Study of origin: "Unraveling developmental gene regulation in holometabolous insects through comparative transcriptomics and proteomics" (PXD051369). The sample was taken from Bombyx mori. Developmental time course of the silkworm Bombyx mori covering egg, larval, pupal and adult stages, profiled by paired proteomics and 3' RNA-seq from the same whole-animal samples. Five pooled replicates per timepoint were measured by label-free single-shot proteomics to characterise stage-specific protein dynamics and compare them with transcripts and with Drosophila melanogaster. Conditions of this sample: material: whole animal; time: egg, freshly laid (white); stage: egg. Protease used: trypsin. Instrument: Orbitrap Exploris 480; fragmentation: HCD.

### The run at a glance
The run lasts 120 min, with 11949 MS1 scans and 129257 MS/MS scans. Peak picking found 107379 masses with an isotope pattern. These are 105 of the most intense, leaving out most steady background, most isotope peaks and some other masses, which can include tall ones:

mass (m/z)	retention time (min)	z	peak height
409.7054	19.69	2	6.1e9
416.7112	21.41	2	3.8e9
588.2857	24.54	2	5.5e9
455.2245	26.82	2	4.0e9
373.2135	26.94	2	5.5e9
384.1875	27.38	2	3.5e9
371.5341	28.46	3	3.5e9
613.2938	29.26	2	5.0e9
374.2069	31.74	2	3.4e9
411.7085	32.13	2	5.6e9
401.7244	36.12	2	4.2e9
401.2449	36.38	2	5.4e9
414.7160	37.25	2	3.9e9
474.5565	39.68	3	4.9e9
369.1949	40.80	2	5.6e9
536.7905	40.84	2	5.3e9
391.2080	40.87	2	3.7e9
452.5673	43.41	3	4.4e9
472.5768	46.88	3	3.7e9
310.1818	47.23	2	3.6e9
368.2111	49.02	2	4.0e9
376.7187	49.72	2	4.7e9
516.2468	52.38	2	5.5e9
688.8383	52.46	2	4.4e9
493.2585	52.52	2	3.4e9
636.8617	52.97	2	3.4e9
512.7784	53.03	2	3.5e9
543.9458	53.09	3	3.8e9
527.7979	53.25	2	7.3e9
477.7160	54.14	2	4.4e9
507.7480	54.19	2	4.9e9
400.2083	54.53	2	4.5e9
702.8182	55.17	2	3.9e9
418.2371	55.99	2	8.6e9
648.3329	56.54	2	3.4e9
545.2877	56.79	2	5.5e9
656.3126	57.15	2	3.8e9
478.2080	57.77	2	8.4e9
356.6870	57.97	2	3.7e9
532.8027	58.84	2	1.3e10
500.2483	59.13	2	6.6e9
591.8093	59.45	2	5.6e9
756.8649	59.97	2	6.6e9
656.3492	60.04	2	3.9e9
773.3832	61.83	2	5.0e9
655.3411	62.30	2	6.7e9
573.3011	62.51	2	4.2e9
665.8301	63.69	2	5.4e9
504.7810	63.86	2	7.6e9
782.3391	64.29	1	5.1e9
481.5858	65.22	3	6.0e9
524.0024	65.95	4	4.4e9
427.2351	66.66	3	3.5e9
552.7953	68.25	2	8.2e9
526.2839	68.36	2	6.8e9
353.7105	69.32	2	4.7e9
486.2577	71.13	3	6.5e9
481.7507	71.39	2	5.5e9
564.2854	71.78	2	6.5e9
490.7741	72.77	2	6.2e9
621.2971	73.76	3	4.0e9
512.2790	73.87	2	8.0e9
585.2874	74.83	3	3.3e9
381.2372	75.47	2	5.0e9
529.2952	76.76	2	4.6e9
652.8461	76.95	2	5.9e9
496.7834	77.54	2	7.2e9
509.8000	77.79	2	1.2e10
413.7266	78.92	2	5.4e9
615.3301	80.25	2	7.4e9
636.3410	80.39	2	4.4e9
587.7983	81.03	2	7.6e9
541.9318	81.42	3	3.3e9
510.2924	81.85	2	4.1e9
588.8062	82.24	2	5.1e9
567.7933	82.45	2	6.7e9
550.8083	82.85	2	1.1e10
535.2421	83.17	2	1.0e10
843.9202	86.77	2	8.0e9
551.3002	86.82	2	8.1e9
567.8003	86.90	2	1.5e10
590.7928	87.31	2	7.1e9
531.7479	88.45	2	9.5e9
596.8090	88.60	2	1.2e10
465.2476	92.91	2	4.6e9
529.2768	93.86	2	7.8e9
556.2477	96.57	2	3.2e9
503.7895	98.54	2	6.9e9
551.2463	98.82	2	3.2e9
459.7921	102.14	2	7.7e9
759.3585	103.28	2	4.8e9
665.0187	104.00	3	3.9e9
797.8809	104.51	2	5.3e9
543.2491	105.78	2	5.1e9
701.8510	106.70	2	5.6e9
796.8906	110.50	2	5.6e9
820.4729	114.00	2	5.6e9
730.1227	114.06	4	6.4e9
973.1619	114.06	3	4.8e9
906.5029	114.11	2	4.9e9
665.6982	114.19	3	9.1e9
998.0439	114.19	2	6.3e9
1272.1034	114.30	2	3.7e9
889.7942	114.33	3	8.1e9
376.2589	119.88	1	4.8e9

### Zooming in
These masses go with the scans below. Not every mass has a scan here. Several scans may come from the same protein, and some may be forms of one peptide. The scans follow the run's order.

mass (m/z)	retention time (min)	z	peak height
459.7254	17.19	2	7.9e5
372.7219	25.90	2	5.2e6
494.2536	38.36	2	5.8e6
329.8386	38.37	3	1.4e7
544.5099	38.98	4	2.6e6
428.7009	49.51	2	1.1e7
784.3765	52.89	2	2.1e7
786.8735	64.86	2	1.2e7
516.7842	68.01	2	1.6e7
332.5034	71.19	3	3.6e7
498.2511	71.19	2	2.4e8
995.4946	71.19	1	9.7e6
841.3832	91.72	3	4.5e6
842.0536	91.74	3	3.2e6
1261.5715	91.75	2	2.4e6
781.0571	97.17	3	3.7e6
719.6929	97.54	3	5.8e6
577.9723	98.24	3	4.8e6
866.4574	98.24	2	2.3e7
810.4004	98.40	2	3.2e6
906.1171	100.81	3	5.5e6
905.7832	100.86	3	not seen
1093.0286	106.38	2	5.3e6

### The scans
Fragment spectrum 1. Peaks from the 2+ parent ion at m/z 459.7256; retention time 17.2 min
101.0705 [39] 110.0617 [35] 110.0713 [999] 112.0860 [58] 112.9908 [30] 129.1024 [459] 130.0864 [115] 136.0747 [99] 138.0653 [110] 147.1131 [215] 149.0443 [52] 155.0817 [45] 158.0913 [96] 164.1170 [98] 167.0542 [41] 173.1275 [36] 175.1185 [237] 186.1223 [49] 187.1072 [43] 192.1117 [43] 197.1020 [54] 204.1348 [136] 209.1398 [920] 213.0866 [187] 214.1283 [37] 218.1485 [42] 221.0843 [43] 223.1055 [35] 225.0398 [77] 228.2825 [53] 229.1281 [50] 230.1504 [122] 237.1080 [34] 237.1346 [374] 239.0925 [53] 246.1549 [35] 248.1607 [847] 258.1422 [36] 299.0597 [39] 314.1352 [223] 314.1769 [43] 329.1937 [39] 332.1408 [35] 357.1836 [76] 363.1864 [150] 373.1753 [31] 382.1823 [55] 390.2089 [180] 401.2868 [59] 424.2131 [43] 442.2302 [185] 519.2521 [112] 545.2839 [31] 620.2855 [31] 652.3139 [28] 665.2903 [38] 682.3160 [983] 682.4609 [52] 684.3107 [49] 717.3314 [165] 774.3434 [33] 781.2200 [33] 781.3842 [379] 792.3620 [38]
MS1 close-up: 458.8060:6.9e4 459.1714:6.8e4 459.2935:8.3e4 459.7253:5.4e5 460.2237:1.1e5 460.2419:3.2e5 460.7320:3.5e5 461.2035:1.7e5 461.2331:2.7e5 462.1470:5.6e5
Matched peaks:
110.0713 imm(H)
112.0860 imm(R-NH3)
136.0747 imm(Y)
158.0913 y1-NH3
175.1185 y1
209.1398 a2
229.1281 y2-NH3
237.1346 b2
246.1549 y2
390.2089 y4
519.2521 y5
665.2903 y6-NH3
682.3160 y6
781.3842 y7
Top hit: HVYEGSAR (99%)

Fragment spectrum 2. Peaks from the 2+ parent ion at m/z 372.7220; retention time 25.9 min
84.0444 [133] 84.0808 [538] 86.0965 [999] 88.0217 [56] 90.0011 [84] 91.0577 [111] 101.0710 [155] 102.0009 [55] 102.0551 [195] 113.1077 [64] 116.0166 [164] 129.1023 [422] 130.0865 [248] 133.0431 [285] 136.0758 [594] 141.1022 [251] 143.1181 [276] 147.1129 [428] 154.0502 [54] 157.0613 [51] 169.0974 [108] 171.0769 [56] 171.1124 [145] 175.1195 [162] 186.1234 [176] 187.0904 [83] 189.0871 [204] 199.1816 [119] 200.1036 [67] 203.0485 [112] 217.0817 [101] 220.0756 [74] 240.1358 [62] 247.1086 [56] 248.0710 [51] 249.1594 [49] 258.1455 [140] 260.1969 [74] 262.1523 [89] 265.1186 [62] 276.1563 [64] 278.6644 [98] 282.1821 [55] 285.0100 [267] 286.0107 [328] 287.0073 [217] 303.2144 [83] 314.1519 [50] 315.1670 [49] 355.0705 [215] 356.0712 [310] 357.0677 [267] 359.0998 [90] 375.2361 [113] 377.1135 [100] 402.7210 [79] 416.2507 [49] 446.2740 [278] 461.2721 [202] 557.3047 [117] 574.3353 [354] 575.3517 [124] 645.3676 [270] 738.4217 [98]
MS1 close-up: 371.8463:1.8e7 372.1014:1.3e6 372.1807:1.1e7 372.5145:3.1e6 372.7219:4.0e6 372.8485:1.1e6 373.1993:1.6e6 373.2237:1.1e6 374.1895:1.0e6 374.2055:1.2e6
Matched peaks:
84.0444 imm(Q-NH3)
86.0965 imm(L/I)
101.0710 imm(Q)
143.1181 a2
171.1124 b2
175.1195 y1
262.1523 y2
278.6644 y5-H2O(2+)
375.2361 y3
446.2740 y4
557.3047 y5-NH3
574.3353 y5
645.3676 y6
Top hit: VAQALSR (95%)

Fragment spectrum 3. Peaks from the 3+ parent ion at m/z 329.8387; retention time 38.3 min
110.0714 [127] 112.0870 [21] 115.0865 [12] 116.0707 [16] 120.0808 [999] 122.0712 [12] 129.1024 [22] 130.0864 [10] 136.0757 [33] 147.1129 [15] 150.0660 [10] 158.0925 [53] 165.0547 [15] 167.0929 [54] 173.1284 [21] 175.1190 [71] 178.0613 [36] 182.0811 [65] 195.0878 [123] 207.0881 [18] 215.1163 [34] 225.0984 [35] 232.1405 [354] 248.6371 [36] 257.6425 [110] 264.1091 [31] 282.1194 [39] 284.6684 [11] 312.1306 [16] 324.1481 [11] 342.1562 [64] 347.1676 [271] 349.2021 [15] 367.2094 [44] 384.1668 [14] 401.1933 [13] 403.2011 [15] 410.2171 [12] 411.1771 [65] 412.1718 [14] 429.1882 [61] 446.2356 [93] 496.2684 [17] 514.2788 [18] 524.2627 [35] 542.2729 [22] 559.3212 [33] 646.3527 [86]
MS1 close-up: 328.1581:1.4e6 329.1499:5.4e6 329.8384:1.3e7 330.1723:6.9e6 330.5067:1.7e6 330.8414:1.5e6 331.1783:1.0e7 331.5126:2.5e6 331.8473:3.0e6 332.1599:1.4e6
Matched peaks:
110.0714 imm(H)
112.0870 imm(R-NH3)
120.0808 imm(F)
158.0925 y1-NH3
167.0929 GH-CO internal
175.1190 y1
195.0878 GH internal
207.0881 HS-H2O internal
215.1163 y2-NH3
225.0984 HS internal
232.1405 y2
264.1091 GHS-H2O internal
282.1194 GHS internal
324.1481 b3-H2O
342.1562 b3
347.1676 y3
401.1933 a4
411.1771 b4-H2O
429.1882 b4
446.2356 y4
514.2788 a5
524.2627 b5-H2O
542.2729 b5
559.3212 y5
646.3527 y6
Top hit: FGHSIVDGR (99%)

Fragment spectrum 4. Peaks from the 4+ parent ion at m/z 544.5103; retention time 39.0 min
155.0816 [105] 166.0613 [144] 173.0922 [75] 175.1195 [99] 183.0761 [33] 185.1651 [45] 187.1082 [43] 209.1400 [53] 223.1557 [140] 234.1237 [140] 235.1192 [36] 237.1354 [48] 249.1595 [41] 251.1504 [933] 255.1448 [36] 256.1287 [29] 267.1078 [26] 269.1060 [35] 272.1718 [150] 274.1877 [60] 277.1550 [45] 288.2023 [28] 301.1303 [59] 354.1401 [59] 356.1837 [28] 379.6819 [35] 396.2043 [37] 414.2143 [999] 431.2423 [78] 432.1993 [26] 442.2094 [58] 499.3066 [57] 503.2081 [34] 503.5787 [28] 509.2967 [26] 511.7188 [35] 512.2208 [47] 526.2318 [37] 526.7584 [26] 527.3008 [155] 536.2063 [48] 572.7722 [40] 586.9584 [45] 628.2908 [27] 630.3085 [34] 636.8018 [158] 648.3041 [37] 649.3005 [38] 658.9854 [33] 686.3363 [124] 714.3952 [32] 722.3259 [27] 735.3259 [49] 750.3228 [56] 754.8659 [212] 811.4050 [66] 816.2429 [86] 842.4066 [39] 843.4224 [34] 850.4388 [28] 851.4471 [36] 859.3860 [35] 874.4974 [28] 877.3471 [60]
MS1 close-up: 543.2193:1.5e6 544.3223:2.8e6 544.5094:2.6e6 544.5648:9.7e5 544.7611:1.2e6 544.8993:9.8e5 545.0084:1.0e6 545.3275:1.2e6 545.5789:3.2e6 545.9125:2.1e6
Matched peaks:
173.0922 a2
175.1195 y1
183.0761 b2-H2O
255.1448 y2-NH3
272.1718 y2
354.1401 SEH internal
432.1993 y3
503.5787 y12(3+)
536.2063 b5-H2O
572.7722 y9(2+)
586.9584 y14(3+)
628.2908 y10-NH3(2+)
636.8018 y10(2+)
649.3005 b6-H2O
658.9854 y16(3+)
686.3363 y11(2+)
754.8659 y12(2+)
811.4050 y13(2+)
859.3860 y7
Top hit: EASEHIHVQERPC[Carbamidomethyl]AVC[Carbamidomethyl]PR (99%)

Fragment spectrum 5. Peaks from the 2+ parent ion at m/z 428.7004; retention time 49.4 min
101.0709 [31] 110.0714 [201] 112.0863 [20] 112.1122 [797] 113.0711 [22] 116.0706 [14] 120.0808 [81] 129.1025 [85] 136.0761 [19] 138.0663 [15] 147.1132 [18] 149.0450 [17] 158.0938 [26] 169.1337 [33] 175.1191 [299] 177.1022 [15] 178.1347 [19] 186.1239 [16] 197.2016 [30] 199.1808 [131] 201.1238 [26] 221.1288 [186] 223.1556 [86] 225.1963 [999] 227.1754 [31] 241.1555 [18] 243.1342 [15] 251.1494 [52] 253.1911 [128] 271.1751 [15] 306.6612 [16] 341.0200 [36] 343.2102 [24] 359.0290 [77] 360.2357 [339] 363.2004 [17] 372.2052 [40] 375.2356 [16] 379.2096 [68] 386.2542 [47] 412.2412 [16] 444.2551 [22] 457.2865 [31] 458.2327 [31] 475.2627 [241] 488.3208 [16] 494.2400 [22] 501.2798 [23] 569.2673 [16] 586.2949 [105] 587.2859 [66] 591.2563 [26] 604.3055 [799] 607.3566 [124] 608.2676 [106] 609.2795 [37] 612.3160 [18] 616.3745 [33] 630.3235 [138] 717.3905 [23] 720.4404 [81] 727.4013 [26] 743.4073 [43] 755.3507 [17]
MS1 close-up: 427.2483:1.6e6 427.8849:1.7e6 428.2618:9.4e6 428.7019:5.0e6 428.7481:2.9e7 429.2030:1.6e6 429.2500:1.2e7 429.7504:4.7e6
Matched peaks:
112.0863 imm(R-NH3)
120.0808 imm(F)
158.0938 y1-NH3
175.1191 y1
221.1288 a2
379.2096 y3
494.2400 y4
591.2563 y5-NH3
755.3507 y6
Top hit: TFNDFGR (90%)

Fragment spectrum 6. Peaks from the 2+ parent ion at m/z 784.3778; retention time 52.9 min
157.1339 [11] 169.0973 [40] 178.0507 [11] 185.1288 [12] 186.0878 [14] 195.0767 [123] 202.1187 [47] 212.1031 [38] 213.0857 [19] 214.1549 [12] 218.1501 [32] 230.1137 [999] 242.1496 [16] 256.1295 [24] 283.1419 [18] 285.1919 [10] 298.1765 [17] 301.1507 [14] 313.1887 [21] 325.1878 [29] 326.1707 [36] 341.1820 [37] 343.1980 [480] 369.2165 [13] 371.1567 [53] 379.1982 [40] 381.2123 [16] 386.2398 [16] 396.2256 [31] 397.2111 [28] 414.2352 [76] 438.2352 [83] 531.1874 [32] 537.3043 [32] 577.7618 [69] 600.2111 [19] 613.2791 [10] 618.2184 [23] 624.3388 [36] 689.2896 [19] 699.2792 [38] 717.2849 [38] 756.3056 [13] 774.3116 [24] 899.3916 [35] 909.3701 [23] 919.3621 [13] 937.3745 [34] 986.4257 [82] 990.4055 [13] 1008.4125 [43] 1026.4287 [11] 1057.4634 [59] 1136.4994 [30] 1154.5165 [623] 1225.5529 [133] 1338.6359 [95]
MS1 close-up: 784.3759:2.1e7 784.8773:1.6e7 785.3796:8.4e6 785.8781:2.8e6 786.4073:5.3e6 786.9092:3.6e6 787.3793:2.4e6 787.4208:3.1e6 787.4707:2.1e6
Matched peaks:
157.1339 LA-CO internal
169.0973 AP internal
185.1288 LA internal
202.1187 a2
212.1031 b2-H2O
213.0857 b2-NH3
214.1549 QL-CO internal
218.1501 y2
230.1137 b2
242.1496 QL internal
256.1295 PAS internal
313.1887 QLA internal
325.1878 b3-H2O
326.1707 b3-NH3
343.1980 b3
371.1567 PASD internal
381.2123 y3
386.2398 a4
396.2256 b4-H2O
397.2111 b4-NH3
414.2352 b4
438.2352 y4
531.1874 PASDC[Carbamidomethyl] internal
537.3043 y5
577.7618 y11(2+)
613.2791 y12(2+)
618.2184 PASDC[Carbamidomethyl]S internal
624.3388 y6
899.3916 y8
986.4257 y9
1057.4634 y10
1136.4994 y11-H2O
1154.5165 y11
1225.5529 y12
1338.6359 y13
Top hit: TQLAPASDC[Carbamidomethyl]SVGYAK (99%)

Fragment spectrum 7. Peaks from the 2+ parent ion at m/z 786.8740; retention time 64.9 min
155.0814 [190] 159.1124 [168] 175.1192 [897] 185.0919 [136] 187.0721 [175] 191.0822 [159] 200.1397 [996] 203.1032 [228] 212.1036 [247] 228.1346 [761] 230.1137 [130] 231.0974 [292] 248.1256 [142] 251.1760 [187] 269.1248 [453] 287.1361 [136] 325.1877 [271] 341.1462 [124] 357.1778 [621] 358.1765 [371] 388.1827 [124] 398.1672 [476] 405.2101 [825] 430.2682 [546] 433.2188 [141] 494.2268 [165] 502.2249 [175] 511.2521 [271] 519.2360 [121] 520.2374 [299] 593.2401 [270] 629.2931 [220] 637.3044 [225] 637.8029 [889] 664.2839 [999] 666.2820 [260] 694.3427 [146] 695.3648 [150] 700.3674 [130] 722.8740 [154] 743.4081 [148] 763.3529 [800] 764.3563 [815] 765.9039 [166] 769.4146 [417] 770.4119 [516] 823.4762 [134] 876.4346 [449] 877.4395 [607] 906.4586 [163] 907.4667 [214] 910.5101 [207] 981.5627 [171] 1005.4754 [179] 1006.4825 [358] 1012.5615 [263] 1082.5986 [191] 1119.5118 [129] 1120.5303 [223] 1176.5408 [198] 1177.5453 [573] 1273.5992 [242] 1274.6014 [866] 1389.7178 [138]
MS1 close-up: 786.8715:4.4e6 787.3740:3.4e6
Matched peaks:
175.1192 y1
187.0721 b2
269.1248 PGN internal
357.1778 NEL internal
398.1672 PGNE internal
433.2188 y4
511.2521 PGNEL internal
593.2401 y5
637.3044 y12(2+)
664.2839 y6
763.3529 y7
876.4346 y8
1005.4754 y9
1119.5118 y10
1176.5408 y11
1273.5992 y12
Top hit: ADLPGNELVAC[Carbamidomethyl]NSGR (99%)

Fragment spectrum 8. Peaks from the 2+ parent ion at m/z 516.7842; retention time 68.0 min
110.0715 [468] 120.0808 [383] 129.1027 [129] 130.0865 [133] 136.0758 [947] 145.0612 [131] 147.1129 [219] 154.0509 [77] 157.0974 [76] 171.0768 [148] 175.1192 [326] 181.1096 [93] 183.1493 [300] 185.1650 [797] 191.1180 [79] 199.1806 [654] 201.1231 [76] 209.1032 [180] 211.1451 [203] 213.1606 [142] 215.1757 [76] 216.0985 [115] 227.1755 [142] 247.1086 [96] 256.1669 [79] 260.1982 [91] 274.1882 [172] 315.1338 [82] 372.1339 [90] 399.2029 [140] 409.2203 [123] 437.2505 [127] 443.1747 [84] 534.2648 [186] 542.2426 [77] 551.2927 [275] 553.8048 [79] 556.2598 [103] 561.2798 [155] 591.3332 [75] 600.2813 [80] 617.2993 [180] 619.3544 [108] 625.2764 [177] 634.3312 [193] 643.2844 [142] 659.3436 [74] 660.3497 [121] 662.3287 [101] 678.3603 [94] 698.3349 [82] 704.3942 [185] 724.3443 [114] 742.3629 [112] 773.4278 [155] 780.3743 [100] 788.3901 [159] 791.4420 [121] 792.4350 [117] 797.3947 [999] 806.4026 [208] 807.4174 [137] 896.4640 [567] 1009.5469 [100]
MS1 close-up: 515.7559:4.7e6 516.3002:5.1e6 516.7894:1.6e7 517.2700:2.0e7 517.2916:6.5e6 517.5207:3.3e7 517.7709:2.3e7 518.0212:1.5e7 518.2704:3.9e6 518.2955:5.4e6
Matched peaks:
129.1027 y1-H2O
130.0865 y1-NH3
145.0612 b2
147.1129 y1
216.0985 b3
260.1982 y2
704.3942 y6
Top hit: SGAISIEDIK (90%)

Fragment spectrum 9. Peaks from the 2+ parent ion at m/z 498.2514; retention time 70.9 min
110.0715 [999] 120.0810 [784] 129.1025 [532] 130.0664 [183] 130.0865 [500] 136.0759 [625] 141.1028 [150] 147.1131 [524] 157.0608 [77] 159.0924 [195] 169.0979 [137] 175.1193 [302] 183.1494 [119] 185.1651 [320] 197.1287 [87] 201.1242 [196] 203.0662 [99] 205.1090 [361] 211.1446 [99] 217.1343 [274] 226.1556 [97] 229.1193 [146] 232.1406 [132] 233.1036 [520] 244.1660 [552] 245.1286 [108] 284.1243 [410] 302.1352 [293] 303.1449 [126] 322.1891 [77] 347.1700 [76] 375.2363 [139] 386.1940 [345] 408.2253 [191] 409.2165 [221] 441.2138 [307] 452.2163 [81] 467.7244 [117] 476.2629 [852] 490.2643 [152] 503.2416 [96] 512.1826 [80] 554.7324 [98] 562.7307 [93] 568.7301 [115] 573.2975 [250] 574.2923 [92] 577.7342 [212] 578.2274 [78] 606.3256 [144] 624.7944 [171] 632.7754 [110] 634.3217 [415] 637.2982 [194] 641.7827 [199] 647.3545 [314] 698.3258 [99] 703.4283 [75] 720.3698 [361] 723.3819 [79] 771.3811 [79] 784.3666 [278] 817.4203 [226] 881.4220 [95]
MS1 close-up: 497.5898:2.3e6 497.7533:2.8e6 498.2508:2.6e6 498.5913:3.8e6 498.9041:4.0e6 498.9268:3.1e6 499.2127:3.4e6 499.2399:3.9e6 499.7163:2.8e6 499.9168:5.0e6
Matched peaks:
120.0810 imm(F)
175.1193 y1
183.1494 a2
211.1446 b2
375.2363 y3
409.2165 y7-CH4SO(2+)
441.2138 y7(2+)
490.2643 y4
573.2975 y5-CH4SO
637.2982 y5
720.3698 y6-CH4SO
784.3666 y6
817.4203 y7-CH4SO
881.4220 y7
Top hit: IPFM[Oxidation]DLSR via the M+1 peak (85%)

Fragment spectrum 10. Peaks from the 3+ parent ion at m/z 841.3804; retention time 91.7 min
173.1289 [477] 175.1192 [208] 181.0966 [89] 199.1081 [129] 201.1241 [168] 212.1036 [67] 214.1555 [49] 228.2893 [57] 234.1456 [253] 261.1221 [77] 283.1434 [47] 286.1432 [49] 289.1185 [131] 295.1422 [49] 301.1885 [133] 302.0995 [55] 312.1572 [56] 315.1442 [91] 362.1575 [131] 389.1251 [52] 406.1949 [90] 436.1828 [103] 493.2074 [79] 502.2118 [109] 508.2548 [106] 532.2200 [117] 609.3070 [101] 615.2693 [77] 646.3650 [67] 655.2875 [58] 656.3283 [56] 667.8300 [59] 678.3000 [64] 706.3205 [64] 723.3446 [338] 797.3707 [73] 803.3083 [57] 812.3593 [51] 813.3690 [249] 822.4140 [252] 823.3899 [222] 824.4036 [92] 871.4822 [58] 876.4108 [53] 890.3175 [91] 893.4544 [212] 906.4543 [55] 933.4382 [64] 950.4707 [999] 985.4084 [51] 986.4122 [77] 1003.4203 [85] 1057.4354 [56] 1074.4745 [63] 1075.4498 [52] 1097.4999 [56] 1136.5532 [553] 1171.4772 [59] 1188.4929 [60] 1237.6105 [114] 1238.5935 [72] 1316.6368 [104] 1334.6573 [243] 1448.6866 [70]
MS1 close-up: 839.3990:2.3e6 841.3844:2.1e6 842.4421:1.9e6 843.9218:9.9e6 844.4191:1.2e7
Matched peaks:
173.1289 a2
175.1192 y1
181.0966 PT-H2O internal
199.1081 PT internal
201.1241 b2
212.1036 NP internal
283.1434 ANP internal
286.1432 IDG internal
302.0995 DGE internal
315.1442 WGA internal
389.1251 C[Carbamidomethyl]NN internal
502.2118 b5
508.2548 y4
609.3070 y5
667.8300 y12(2+)
706.3205 y6-NH3
723.3446 y6
822.4140 y7
876.4108 y8-NH3
893.4544 y8
933.4382 y9-NH3
950.4707 y9
985.4084 b9-H2O
1003.4203 b9
1057.4354 b10-NH3
1136.5532 y10
1171.4772 b11-NH3
1188.4929 b11
1237.6105 y11
1316.6368 y12-H2O
1334.6573 y12
1448.6866 y13
Top hit: SIDGEC[Carbamidomethyl]NNLANPTWGAVNTGFER (99%)

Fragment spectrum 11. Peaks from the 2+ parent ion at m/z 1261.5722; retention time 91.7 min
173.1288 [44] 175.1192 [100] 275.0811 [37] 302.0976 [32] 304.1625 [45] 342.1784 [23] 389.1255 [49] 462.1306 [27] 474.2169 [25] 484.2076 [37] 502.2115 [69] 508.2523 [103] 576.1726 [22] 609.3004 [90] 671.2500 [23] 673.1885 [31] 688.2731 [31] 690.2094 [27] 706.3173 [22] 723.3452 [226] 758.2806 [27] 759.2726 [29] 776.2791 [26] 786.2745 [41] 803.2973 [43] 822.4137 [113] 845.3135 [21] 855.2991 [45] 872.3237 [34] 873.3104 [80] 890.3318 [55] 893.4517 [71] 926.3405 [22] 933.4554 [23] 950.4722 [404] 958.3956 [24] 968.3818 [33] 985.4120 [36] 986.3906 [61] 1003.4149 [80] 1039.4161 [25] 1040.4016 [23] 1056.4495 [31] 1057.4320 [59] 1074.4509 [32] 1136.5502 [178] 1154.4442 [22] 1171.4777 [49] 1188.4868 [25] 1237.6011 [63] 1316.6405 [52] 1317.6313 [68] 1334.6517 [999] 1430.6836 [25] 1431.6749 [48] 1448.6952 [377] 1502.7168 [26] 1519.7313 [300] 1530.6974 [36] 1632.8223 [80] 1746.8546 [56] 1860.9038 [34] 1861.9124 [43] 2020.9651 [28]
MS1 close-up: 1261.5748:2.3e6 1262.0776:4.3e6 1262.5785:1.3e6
Same neutral mass as scan 10, at another charge and at about the same time. Recurring here: that scan's y6, y7, y8, y9, y10, y11, y12 and y13.
Matched peaks:
173.1288 a2
175.1192 y1
275.0811 C[Carbamidomethyl]N internal
302.0976 DGE internal
304.1625 y2
342.1784 NNL internal
389.1255 C[Carbamidomethyl]NN internal
462.1306 DGEC[Carbamidomethyl] internal
474.2169 a5
484.2076 b5-H2O
502.2115 b5
508.2523 y4
609.3004 y5
706.3173 y6-NH3
723.3452 y6
758.2806 b7-H2O
759.2726 b7-NH3
822.4137 y7
872.3237 b8-H2O
873.3104 b8-NH3
890.3318 b8
893.4517 y8
933.4554 y9-NH3
950.4722 y9
985.4120 b9-H2O
986.3906 b9-NH3
1003.4149 b9
1056.4495 b10-H2O
1057.4320 b10-NH3
1074.4509 b10
1136.5502 y10
1171.4777 b11-NH3
1188.4868 b11
1237.6011 y11
1316.6405 y12-H2O
1317.6313 y12-NH3
1334.6517 y12
1430.6836 y13-H2O
1431.6749 y13-NH3
1448.6952 y13
1502.7168 y14-NH3
1519.7313 y14
1632.8223 y15
1746.8546 y16
1860.9038 y17
1861.9124 y17 iso1
Top hit: SIDGEC[Carbamidomethyl]NNLANPTWGAVNTGFER (99%)

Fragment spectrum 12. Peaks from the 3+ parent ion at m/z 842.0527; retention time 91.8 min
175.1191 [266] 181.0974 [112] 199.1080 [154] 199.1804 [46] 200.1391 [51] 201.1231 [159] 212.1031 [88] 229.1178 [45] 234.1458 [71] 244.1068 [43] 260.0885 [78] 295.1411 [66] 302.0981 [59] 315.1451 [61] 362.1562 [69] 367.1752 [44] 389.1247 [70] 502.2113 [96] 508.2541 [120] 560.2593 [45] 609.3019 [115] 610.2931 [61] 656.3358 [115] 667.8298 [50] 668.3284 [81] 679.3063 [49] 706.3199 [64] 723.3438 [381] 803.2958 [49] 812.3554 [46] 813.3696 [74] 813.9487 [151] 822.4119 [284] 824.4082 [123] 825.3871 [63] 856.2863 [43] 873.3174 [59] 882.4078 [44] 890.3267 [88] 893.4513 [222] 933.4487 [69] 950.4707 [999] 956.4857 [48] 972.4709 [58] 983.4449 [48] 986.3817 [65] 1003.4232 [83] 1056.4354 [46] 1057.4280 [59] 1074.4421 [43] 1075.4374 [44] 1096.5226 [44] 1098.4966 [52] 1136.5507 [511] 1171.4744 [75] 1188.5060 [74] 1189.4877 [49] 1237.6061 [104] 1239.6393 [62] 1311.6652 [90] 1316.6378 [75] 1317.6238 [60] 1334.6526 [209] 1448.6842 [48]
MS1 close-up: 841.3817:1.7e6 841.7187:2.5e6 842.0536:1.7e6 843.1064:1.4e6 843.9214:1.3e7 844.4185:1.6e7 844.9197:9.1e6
Matched peaks:
175.1191 y1
181.0974 PT-H2O internal
199.1080 PT internal
201.1231 b2
212.1031 NP internal
229.1178 ID internal
244.1068 WG internal
302.0981 DGE internal
315.1451 WGA internal
389.1247 C[Carbamidomethyl]NN internal
502.2113 b5
508.2541 y4
560.2593 y10-NH3(2+)
609.3019 y5
610.2931 y11-H2O(2+)
667.8298 y12(2+)
668.3284 y12(2+) iso1
706.3199 y6-NH3
723.3438 y6
822.4119 y7
873.3174 b8-NH3
890.3267 b8
893.4513 y8
933.4487 y9-NH3
950.4707 y9
986.3817 b9-NH3
1003.4232 b9
1056.4354 b10-H2O
1057.4280 b10-NH3
1074.4421 b10
1075.4374 b10 iso1
1136.5507 y10
1171.4744 b11-NH3
1188.5060 b11
1237.6061 y11
1316.6378 y12-H2O
1317.6238 y12-NH3
1334.6526 y12
1448.6842 y13
Top hit: SIDGEC[Carbamidomethyl]NNLANPTWGAVNTGFER via the M+2 peak (99%)

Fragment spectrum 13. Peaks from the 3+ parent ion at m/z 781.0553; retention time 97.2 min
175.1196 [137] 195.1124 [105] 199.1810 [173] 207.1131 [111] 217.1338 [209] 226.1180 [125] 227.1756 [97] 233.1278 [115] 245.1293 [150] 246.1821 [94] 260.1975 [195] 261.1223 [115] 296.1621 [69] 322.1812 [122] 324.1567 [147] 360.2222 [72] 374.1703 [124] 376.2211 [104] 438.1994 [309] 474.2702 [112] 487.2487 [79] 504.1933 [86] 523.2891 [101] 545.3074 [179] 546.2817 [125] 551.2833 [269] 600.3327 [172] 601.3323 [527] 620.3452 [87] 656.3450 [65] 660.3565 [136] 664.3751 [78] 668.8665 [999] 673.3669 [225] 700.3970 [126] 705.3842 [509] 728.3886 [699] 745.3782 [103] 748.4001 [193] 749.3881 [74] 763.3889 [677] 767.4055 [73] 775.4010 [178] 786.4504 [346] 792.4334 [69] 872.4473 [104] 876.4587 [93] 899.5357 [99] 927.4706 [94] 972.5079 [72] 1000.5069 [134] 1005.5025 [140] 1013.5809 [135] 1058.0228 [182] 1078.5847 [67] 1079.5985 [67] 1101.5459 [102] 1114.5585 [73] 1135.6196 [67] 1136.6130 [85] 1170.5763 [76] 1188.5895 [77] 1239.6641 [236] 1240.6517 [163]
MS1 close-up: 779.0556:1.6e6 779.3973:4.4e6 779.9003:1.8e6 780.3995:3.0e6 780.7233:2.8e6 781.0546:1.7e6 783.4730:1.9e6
Matched peaks:
374.1703 PFE internal
376.2211 y4
487.2487 b4
551.2833 b9(2+)
600.3327 b5
601.3323 y6
700.3970 a6
728.3886 b6
748.4001 y7
876.4587 y8
927.4706 y16(2+)
972.5079 b8
1005.5025 y9
1101.5459 b9
1170.5763 b10-H2O
1188.5895 b10
Top hit: RLC[Carbamidomethyl]GLQPFESFEQFPQSAAK via the M+1 peak (99%)

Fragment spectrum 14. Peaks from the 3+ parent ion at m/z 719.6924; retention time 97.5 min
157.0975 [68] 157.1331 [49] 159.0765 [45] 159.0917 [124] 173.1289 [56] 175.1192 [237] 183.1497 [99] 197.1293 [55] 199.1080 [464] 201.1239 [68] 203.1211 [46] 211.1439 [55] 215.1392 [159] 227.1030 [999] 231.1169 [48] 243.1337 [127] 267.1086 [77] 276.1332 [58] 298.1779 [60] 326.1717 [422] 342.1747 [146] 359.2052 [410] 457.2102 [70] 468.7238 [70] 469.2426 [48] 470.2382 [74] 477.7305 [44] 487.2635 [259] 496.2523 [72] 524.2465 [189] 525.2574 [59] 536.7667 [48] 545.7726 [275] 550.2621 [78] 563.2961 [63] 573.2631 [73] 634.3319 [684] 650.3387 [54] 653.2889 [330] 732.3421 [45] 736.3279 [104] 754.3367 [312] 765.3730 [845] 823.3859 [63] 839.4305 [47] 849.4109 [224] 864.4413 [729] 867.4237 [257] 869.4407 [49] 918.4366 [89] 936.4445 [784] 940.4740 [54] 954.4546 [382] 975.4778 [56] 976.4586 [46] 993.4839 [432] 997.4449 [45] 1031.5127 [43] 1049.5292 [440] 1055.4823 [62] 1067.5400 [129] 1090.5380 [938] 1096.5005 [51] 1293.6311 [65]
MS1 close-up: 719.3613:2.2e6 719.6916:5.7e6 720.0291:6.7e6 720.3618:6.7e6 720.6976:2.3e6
Matched peaks:
159.0765 b2
173.1289 IS-CO internal
175.1192 y1
183.1497 IP-CO internal
197.1293 TI-H2O internal
199.1080 PE-CO internal
201.1239 IS internal
203.1211 VM-CO internal
211.1439 IP internal
215.1392 TI internal
227.1030 PE internal
231.1169 VM internal
267.1086 HE internal
276.1332 FQ internal
298.1779 SIP internal
326.1717 PEV internal
342.1747 y3-NH3
359.2052 y3
457.2102 PEVM internal
468.7238 b9-H2O(2+)
470.2382 y4-NH3
477.7305 b9(2+)
487.2635 y4
496.2523 a5
524.2465 b5
536.7667 y9-H2O(2+)
545.7726 y9(2+)
634.3319 y5
653.2889 b6
732.3421 PEVMFQ internal
736.3279 b7-H2O
754.3367 b7
765.3730 y6
839.4305 a8
849.4109 b8-H2O
864.4413 y7
867.4237 b8
936.4445 b9-H2O
954.4546 b9
975.4778 y8-H2O
976.4586 y8-NH3
993.4839 y8
1049.5292 b10-H2O
1067.5400 b10
1090.5380 y9
1293.6311 b12
Top hit: TGEVHETISIPEVMFQPSR (99%)

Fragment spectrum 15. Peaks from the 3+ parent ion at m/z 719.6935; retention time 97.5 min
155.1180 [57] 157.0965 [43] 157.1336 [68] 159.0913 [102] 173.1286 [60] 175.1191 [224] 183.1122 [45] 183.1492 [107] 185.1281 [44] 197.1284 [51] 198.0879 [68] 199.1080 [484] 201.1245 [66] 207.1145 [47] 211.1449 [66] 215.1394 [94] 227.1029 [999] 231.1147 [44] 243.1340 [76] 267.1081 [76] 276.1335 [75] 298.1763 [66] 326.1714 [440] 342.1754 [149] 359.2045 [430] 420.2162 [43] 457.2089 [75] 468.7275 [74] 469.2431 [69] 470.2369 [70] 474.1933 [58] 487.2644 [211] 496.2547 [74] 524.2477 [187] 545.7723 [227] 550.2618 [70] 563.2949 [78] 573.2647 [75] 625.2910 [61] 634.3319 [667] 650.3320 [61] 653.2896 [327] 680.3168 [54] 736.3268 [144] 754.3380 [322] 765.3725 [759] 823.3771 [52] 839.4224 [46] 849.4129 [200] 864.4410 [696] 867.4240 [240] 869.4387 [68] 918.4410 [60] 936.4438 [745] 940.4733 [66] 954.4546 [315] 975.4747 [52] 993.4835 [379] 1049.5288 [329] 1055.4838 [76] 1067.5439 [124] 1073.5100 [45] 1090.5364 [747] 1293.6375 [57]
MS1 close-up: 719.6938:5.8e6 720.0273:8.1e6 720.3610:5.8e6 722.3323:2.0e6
Same precursor as scan 14 and at about the same time. Recurring here: scan 14's y3, y4, y5, y6, y7, y8, y9 and y9(2+).
Matched peaks:
173.1286 IS-CO internal
175.1191 y1
183.1122 IS-H2O internal
183.1492 IP-CO internal
197.1284 TI-H2O internal
199.1080 PE-CO internal
201.1245 IS internal
211.1449 IP internal
215.1394 TI internal
227.1029 PE internal
231.1147 VM internal
267.1081 HE internal
276.1335 FQ internal
298.1763 SIP internal
326.1714 PEV internal
342.1754 y3-NH3
359.2045 y3
457.2089 PEVM internal
468.7275 b9-H2O(2+)
470.2369 y4-NH3
487.2644 y4
496.2547 a5
524.2477 b5
545.7723 y9(2+)
625.2910 a6
634.3319 y5
653.2896 b6
736.3268 b7-H2O
754.3380 b7
765.3725 y6
839.4224 a8
849.4129 b8-H2O
864.4410 y7
867.4240 b8
936.4438 b9-H2O
954.4546 b9
975.4747 y8-H2O
993.4835 y8
1049.5288 b10-H2O
1067.5439 b10
1073.5100 y9-NH3
1090.5364 y9
1293.6375 b12
Top hit: TGEVHETISIPEVMFQPSR (99%)

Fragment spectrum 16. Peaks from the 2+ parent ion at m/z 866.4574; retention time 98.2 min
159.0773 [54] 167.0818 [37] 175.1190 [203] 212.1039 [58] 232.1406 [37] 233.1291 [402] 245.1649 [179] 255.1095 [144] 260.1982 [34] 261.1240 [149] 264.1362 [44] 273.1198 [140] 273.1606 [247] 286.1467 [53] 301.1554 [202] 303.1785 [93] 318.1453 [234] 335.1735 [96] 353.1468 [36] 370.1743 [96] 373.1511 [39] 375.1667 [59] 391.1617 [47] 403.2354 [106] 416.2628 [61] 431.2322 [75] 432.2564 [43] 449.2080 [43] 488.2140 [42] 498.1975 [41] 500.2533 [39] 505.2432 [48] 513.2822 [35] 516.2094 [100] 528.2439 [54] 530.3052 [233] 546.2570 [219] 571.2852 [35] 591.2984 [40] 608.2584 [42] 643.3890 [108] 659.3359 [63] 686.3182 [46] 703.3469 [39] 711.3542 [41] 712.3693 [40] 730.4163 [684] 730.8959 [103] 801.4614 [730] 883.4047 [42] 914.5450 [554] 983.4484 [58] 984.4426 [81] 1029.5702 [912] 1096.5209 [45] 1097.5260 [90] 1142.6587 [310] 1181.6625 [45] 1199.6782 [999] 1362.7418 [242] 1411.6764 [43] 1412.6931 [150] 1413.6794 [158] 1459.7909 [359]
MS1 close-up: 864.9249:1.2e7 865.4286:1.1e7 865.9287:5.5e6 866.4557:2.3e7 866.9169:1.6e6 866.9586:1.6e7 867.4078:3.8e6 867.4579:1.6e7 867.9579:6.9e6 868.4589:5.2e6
Matched peaks:
159.0773 b2
175.1190 y1
212.1039 NP internal
233.1291 PY-CO internal
255.1095 b3-H2O
261.1240 PY internal
273.1198 b3
303.1785 y2
318.1453 PYG internal
353.1468 b4-NH3
370.1743 b4
375.1667 NPY internal
416.2628 y3
431.2322 PYGL internal
449.2080 YGLD internal
513.2822 y4-NH3
516.2094 b5-NH3
530.3052 y4
546.2570 PYGLD internal
643.3890 y5
686.3182 b7-NH3
703.3469 b7
730.4163 y6
801.4614 y7
914.5450 y8
1029.5702 y9
1142.6587 y10
1181.6625 y11-H2O
1199.6782 y11
1362.7418 y12
1412.6931 b14-NH3
1459.7909 y13
Top hit: GTNPYGLDLASINIQR (99%)

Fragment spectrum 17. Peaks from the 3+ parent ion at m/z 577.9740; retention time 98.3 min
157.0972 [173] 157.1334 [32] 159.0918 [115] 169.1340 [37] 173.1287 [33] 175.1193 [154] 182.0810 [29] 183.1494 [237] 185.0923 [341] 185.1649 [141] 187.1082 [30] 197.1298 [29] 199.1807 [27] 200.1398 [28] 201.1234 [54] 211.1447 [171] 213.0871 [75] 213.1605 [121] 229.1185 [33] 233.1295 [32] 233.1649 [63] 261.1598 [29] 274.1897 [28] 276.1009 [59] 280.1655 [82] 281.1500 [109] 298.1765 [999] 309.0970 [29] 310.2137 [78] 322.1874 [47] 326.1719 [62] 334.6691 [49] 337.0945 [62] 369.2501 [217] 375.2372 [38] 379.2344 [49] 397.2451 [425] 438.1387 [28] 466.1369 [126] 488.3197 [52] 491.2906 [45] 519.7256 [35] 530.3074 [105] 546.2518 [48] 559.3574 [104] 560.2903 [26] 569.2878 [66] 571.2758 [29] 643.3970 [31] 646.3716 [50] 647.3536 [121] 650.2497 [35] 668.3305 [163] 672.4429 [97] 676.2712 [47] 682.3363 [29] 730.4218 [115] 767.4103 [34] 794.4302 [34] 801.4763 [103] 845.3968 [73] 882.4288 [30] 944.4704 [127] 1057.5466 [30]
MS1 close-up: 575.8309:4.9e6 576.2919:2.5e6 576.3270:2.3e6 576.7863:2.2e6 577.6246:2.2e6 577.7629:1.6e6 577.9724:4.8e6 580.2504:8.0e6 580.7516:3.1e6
Same neutral mass as scan 16, in a different charge state and at about the same time. Shared peaks include scan 16's y1, y4, y5 and y6.
Matched peaks:
175.1193 y1
530.3074 y4
643.3970 y5
730.4218 y6
Top hit: GTNPYGLDLASINIQR (90%)

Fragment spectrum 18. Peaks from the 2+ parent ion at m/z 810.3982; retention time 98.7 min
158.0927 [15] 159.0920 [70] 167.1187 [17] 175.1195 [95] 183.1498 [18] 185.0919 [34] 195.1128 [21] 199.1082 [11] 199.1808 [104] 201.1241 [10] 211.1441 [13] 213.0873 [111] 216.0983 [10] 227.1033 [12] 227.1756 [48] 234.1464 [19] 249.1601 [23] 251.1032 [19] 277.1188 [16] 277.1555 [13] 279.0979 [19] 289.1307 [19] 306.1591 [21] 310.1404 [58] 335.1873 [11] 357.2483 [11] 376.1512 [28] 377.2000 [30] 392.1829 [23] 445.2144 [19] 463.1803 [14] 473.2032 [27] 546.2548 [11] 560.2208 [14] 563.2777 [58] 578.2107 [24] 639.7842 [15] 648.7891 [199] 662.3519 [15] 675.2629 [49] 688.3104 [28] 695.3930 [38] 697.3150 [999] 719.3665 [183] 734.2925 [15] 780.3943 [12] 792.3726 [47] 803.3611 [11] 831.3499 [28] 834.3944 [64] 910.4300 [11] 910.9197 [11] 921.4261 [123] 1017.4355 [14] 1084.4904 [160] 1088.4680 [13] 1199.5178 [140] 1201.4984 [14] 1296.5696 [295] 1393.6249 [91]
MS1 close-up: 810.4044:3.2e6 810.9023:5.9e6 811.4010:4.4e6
Matched peaks:
158.0927 y1-NH3
159.0920 imm(W)
167.1187 PP-CO internal
175.1195 y1
183.1498 LP-CO internal
185.0919 PD-CO internal
195.1128 PP internal
199.1808 a2
211.1441 LP internal
213.0873 PD internal
227.1756 b2
251.1032 YS internal
279.0979 DY internal
289.1307 y2-NH3
306.1591 y2
310.1404 PPD internal
376.1512 PDY internal
377.2000 y3
463.1803 PDYS internal
473.2032 PPDY internal
546.2548 y4-NH3
563.2777 y4
578.2107 PDYSD internal
639.7842 y11-H2O(2+)
648.7891 y11(2+)
662.3519 y5
675.2629 PPDYSD internal
688.3104 y12-H2O(2+)
697.3150 y12(2+)
719.3665 y6
834.3944 y7
921.4261 y8
1084.4904 y9
1199.5178 y10
1296.5696 y11
1393.6249 y12
Top hit: LLPPDYSDGVWAMR (99%)

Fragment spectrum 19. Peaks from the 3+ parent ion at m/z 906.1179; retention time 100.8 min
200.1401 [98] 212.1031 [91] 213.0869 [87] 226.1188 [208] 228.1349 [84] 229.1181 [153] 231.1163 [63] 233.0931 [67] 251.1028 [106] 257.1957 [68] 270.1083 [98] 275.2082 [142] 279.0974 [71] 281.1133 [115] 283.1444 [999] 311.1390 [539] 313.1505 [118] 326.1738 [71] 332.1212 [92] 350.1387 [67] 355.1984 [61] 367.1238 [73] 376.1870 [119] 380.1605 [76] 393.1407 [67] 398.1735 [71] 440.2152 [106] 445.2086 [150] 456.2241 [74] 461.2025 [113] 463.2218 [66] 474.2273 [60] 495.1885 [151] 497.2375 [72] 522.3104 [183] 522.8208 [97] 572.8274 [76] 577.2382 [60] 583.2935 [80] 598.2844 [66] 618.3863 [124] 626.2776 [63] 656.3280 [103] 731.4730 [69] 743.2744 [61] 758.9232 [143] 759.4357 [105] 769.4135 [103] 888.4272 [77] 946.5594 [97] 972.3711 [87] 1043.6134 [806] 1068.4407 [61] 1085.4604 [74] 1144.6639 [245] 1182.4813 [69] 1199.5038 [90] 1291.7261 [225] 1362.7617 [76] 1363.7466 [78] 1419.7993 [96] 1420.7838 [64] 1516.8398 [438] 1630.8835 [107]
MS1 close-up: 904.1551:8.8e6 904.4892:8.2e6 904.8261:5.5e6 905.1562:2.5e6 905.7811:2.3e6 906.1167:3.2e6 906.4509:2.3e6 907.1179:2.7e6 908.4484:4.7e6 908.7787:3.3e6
Matched peaks:
200.1401 IN-CO internal
212.1031 NP internal
213.0869 PD internal
226.1188 PGA internal
228.1349 IN internal
229.1181 DI internal
251.1028 YD-CO internal
257.1957 y2-H2O
270.1083 GPD internal
275.2082 y2
279.0974 YD internal
283.1444 a2
311.1390 b2
313.1505 PSQ internal
326.1738 PDI internal
393.1407 YDN internal
440.2152 PDIN internal
522.3104 y9(2+)
572.8274 y10(2+)
618.3863 y5
656.3280 PSQLTE internal
731.4730 y6
743.2744 b6-NH3
758.9232 y14(2+)
946.5594 y8
972.3711 b8
1043.6134 y9
1068.4407 b9-NH3
1085.4604 b9
1144.6639 y10
1182.4813 b10-NH3
1199.5038 b10
1291.7261 y11
1362.7617 y12
1419.7993 y13
1516.8398 y14
1630.8835 y15
Top hit: YFYDNGPDINPGAFTPSQLTEIKK via the M+1 peak (99%)

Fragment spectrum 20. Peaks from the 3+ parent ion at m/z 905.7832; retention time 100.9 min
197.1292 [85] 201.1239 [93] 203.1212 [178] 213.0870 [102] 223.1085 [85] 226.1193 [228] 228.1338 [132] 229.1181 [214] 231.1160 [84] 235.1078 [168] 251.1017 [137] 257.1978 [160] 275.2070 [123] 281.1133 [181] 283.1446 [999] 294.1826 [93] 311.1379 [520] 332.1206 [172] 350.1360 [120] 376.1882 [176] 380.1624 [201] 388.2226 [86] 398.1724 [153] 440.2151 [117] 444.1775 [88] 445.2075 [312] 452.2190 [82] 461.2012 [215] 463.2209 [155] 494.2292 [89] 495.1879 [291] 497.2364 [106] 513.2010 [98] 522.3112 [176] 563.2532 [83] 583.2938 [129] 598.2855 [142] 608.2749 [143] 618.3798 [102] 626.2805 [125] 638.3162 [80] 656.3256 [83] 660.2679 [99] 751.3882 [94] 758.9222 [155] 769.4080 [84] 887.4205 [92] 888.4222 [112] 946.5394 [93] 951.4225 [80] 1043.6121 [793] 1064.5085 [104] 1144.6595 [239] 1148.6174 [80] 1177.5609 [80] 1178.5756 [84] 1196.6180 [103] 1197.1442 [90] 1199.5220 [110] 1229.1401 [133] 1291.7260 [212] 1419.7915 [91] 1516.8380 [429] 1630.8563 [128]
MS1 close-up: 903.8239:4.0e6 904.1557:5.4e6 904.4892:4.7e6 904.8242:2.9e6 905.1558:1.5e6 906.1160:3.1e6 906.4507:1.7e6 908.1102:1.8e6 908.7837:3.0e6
Matched peaks:
226.1193 PGA internal
257.1978 y2-H2O
275.2070 y2
283.1446 a2
311.1379 b2
440.2151 PDIN internal
522.3112 y9(2+)
618.3798 y5
656.3256 PSQLTE internal
758.9222 y14(2+)
946.5394 y8
1043.6121 y9
1144.6595 y10
1199.5220 b10
1291.7260 y11
1419.7915 y13
1516.8380 y14
1630.8563 y15
Top hit: YFYDNGPDINPGAFTPSQLTEIKK (90%)

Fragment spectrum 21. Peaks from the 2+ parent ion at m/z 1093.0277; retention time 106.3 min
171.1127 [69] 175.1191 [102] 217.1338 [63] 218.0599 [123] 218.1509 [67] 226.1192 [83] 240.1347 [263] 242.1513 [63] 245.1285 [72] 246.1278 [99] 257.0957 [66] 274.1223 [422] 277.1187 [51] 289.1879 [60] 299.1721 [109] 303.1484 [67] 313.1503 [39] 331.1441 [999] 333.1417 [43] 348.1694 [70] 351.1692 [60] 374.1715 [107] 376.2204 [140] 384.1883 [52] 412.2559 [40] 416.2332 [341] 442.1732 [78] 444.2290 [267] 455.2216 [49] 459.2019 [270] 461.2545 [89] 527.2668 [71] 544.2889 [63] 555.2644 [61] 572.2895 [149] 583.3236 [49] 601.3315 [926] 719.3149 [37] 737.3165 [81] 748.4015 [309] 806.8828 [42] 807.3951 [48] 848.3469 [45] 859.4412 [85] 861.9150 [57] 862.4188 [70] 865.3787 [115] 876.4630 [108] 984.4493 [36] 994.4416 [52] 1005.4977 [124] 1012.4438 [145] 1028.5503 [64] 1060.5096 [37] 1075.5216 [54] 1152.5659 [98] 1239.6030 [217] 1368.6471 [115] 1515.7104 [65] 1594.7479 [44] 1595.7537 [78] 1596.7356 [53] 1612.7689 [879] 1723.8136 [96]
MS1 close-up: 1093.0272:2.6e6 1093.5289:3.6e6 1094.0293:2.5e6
Matched peaks:
171.1127 GL internal
217.1338 PF-CO internal
218.0599 C[Carbamidomethyl]G internal
218.1509 y2
226.1192 QP internal
242.1513 LQ internal
245.1285 PF internal
246.1278 a2
274.1223 b2
277.1187 FE internal
289.1879 y3
299.1721 GLQ internal
303.1484 a3
313.1503 PQS internal
331.1441 b3
374.1715 PFE internal
376.2204 y4
384.1883 PQSA internal
416.2332 a4
444.2290 b4
459.2019 C[Carbamidomethyl]GLQ internal
544.2889 a5
555.2644 b5-NH3
572.2895 b5
583.3236 y6-H2O
601.3315 y6
737.3165 PFESFE internal
748.4015 y7
806.8828 y14(2+)
859.4412 y8-NH3
861.9150 y15-H2O(2+)
862.4188 y15-H2O(2+) iso1
876.4630 y8
1005.4977 y9
1152.5659 y10
1239.6030 y11
1368.6471 y12
1515.7104 y13
1594.7479 y14-H2O
1595.7537 y14-NH3
1612.7689 y14
1723.8136 y15-NH3
Top hit: LC[Carbamidomethyl]GLQPFESFEQFPQSAAK via the M+1 peak (99%)

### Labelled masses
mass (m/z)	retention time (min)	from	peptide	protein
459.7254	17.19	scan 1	HVYEGSAR	Bm-pxt
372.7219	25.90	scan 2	VAQALSR	Bm-pxt
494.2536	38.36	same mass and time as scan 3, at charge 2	FGHSIVDGR	Bm-pxt
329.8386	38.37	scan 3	FGHSIVDGR	Bm-pxt
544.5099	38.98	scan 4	EASEHIHVQERPC[Carbamidomethyl]AVC[Carbamidomethyl]PR	Bm-pxt
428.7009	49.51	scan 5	TFNDFGR	Bm-pxt
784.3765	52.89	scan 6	TQLAPASDC[Carbamidomethyl]SVGYAK	Bm-pxt
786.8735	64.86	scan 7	ADLPGNELVAC[Carbamidomethyl]NSGR	Bm-pxt
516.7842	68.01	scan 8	SGAISIEDIK	Bm-pxt
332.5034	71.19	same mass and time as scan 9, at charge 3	IPFM[Oxidation]DLSR via the M+1 peak	Bm-pxt
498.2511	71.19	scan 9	IPFM[Oxidation]DLSR via the M+1 peak	Bm-pxt
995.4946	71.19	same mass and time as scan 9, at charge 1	IPFM[Oxidation]DLSR via the M+1 peak	Bm-pxt
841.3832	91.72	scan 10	SIDGEC[Carbamidomethyl]NNLANPTWGAVNTGFER	Bm-pxt
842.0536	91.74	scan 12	SIDGEC[Carbamidomethyl]NNLANPTWGAVNTGFER via the M+2 peak	Bm-pxt
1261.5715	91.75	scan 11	SIDGEC[Carbamidomethyl]NNLANPTWGAVNTGFER	Bm-pxt
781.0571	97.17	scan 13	RLC[Carbamidomethyl]GLQPFESFEQFPQSAAK via the M+1 peak	Bm-pxt
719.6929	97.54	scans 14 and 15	TGEVHETISIPEVMFQPSR	Bm-pxt
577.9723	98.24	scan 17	GTNPYGLDLASINIQR	Bm-pxt
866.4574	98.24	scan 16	GTNPYGLDLASINIQR	Bm-pxt
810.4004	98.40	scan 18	LLPPDYSDGVWAMR	Bm-pxt
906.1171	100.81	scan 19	YFYDNGPDINPGAFTPSQLTEIKK via the M+1 peak	Bm-pxt
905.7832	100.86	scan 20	YFYDNGPDINPGAFTPSQLTEIKK	Bm-pxt
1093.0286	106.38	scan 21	LC[Carbamidomethyl]GLQPFESFEQFPQSAAK via the M+1 peak	Bm-pxt

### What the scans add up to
- Scans 1, 2, 3, 4, 5, 6, 7, 8, 9, 10, 11, 12, 13, 14, 15, 16, 17, 18, 19, 20 and 21: 16 peptides of Chorion peroxidase (Bm-pxt, A0A348B065). These scans cover residues 25-50, 100-109, 213-249, 352-366, 400-406, 454-460, 534-542, 550-568, 605-620, 634-653, 703-726 and 753-775 of its 781 residues.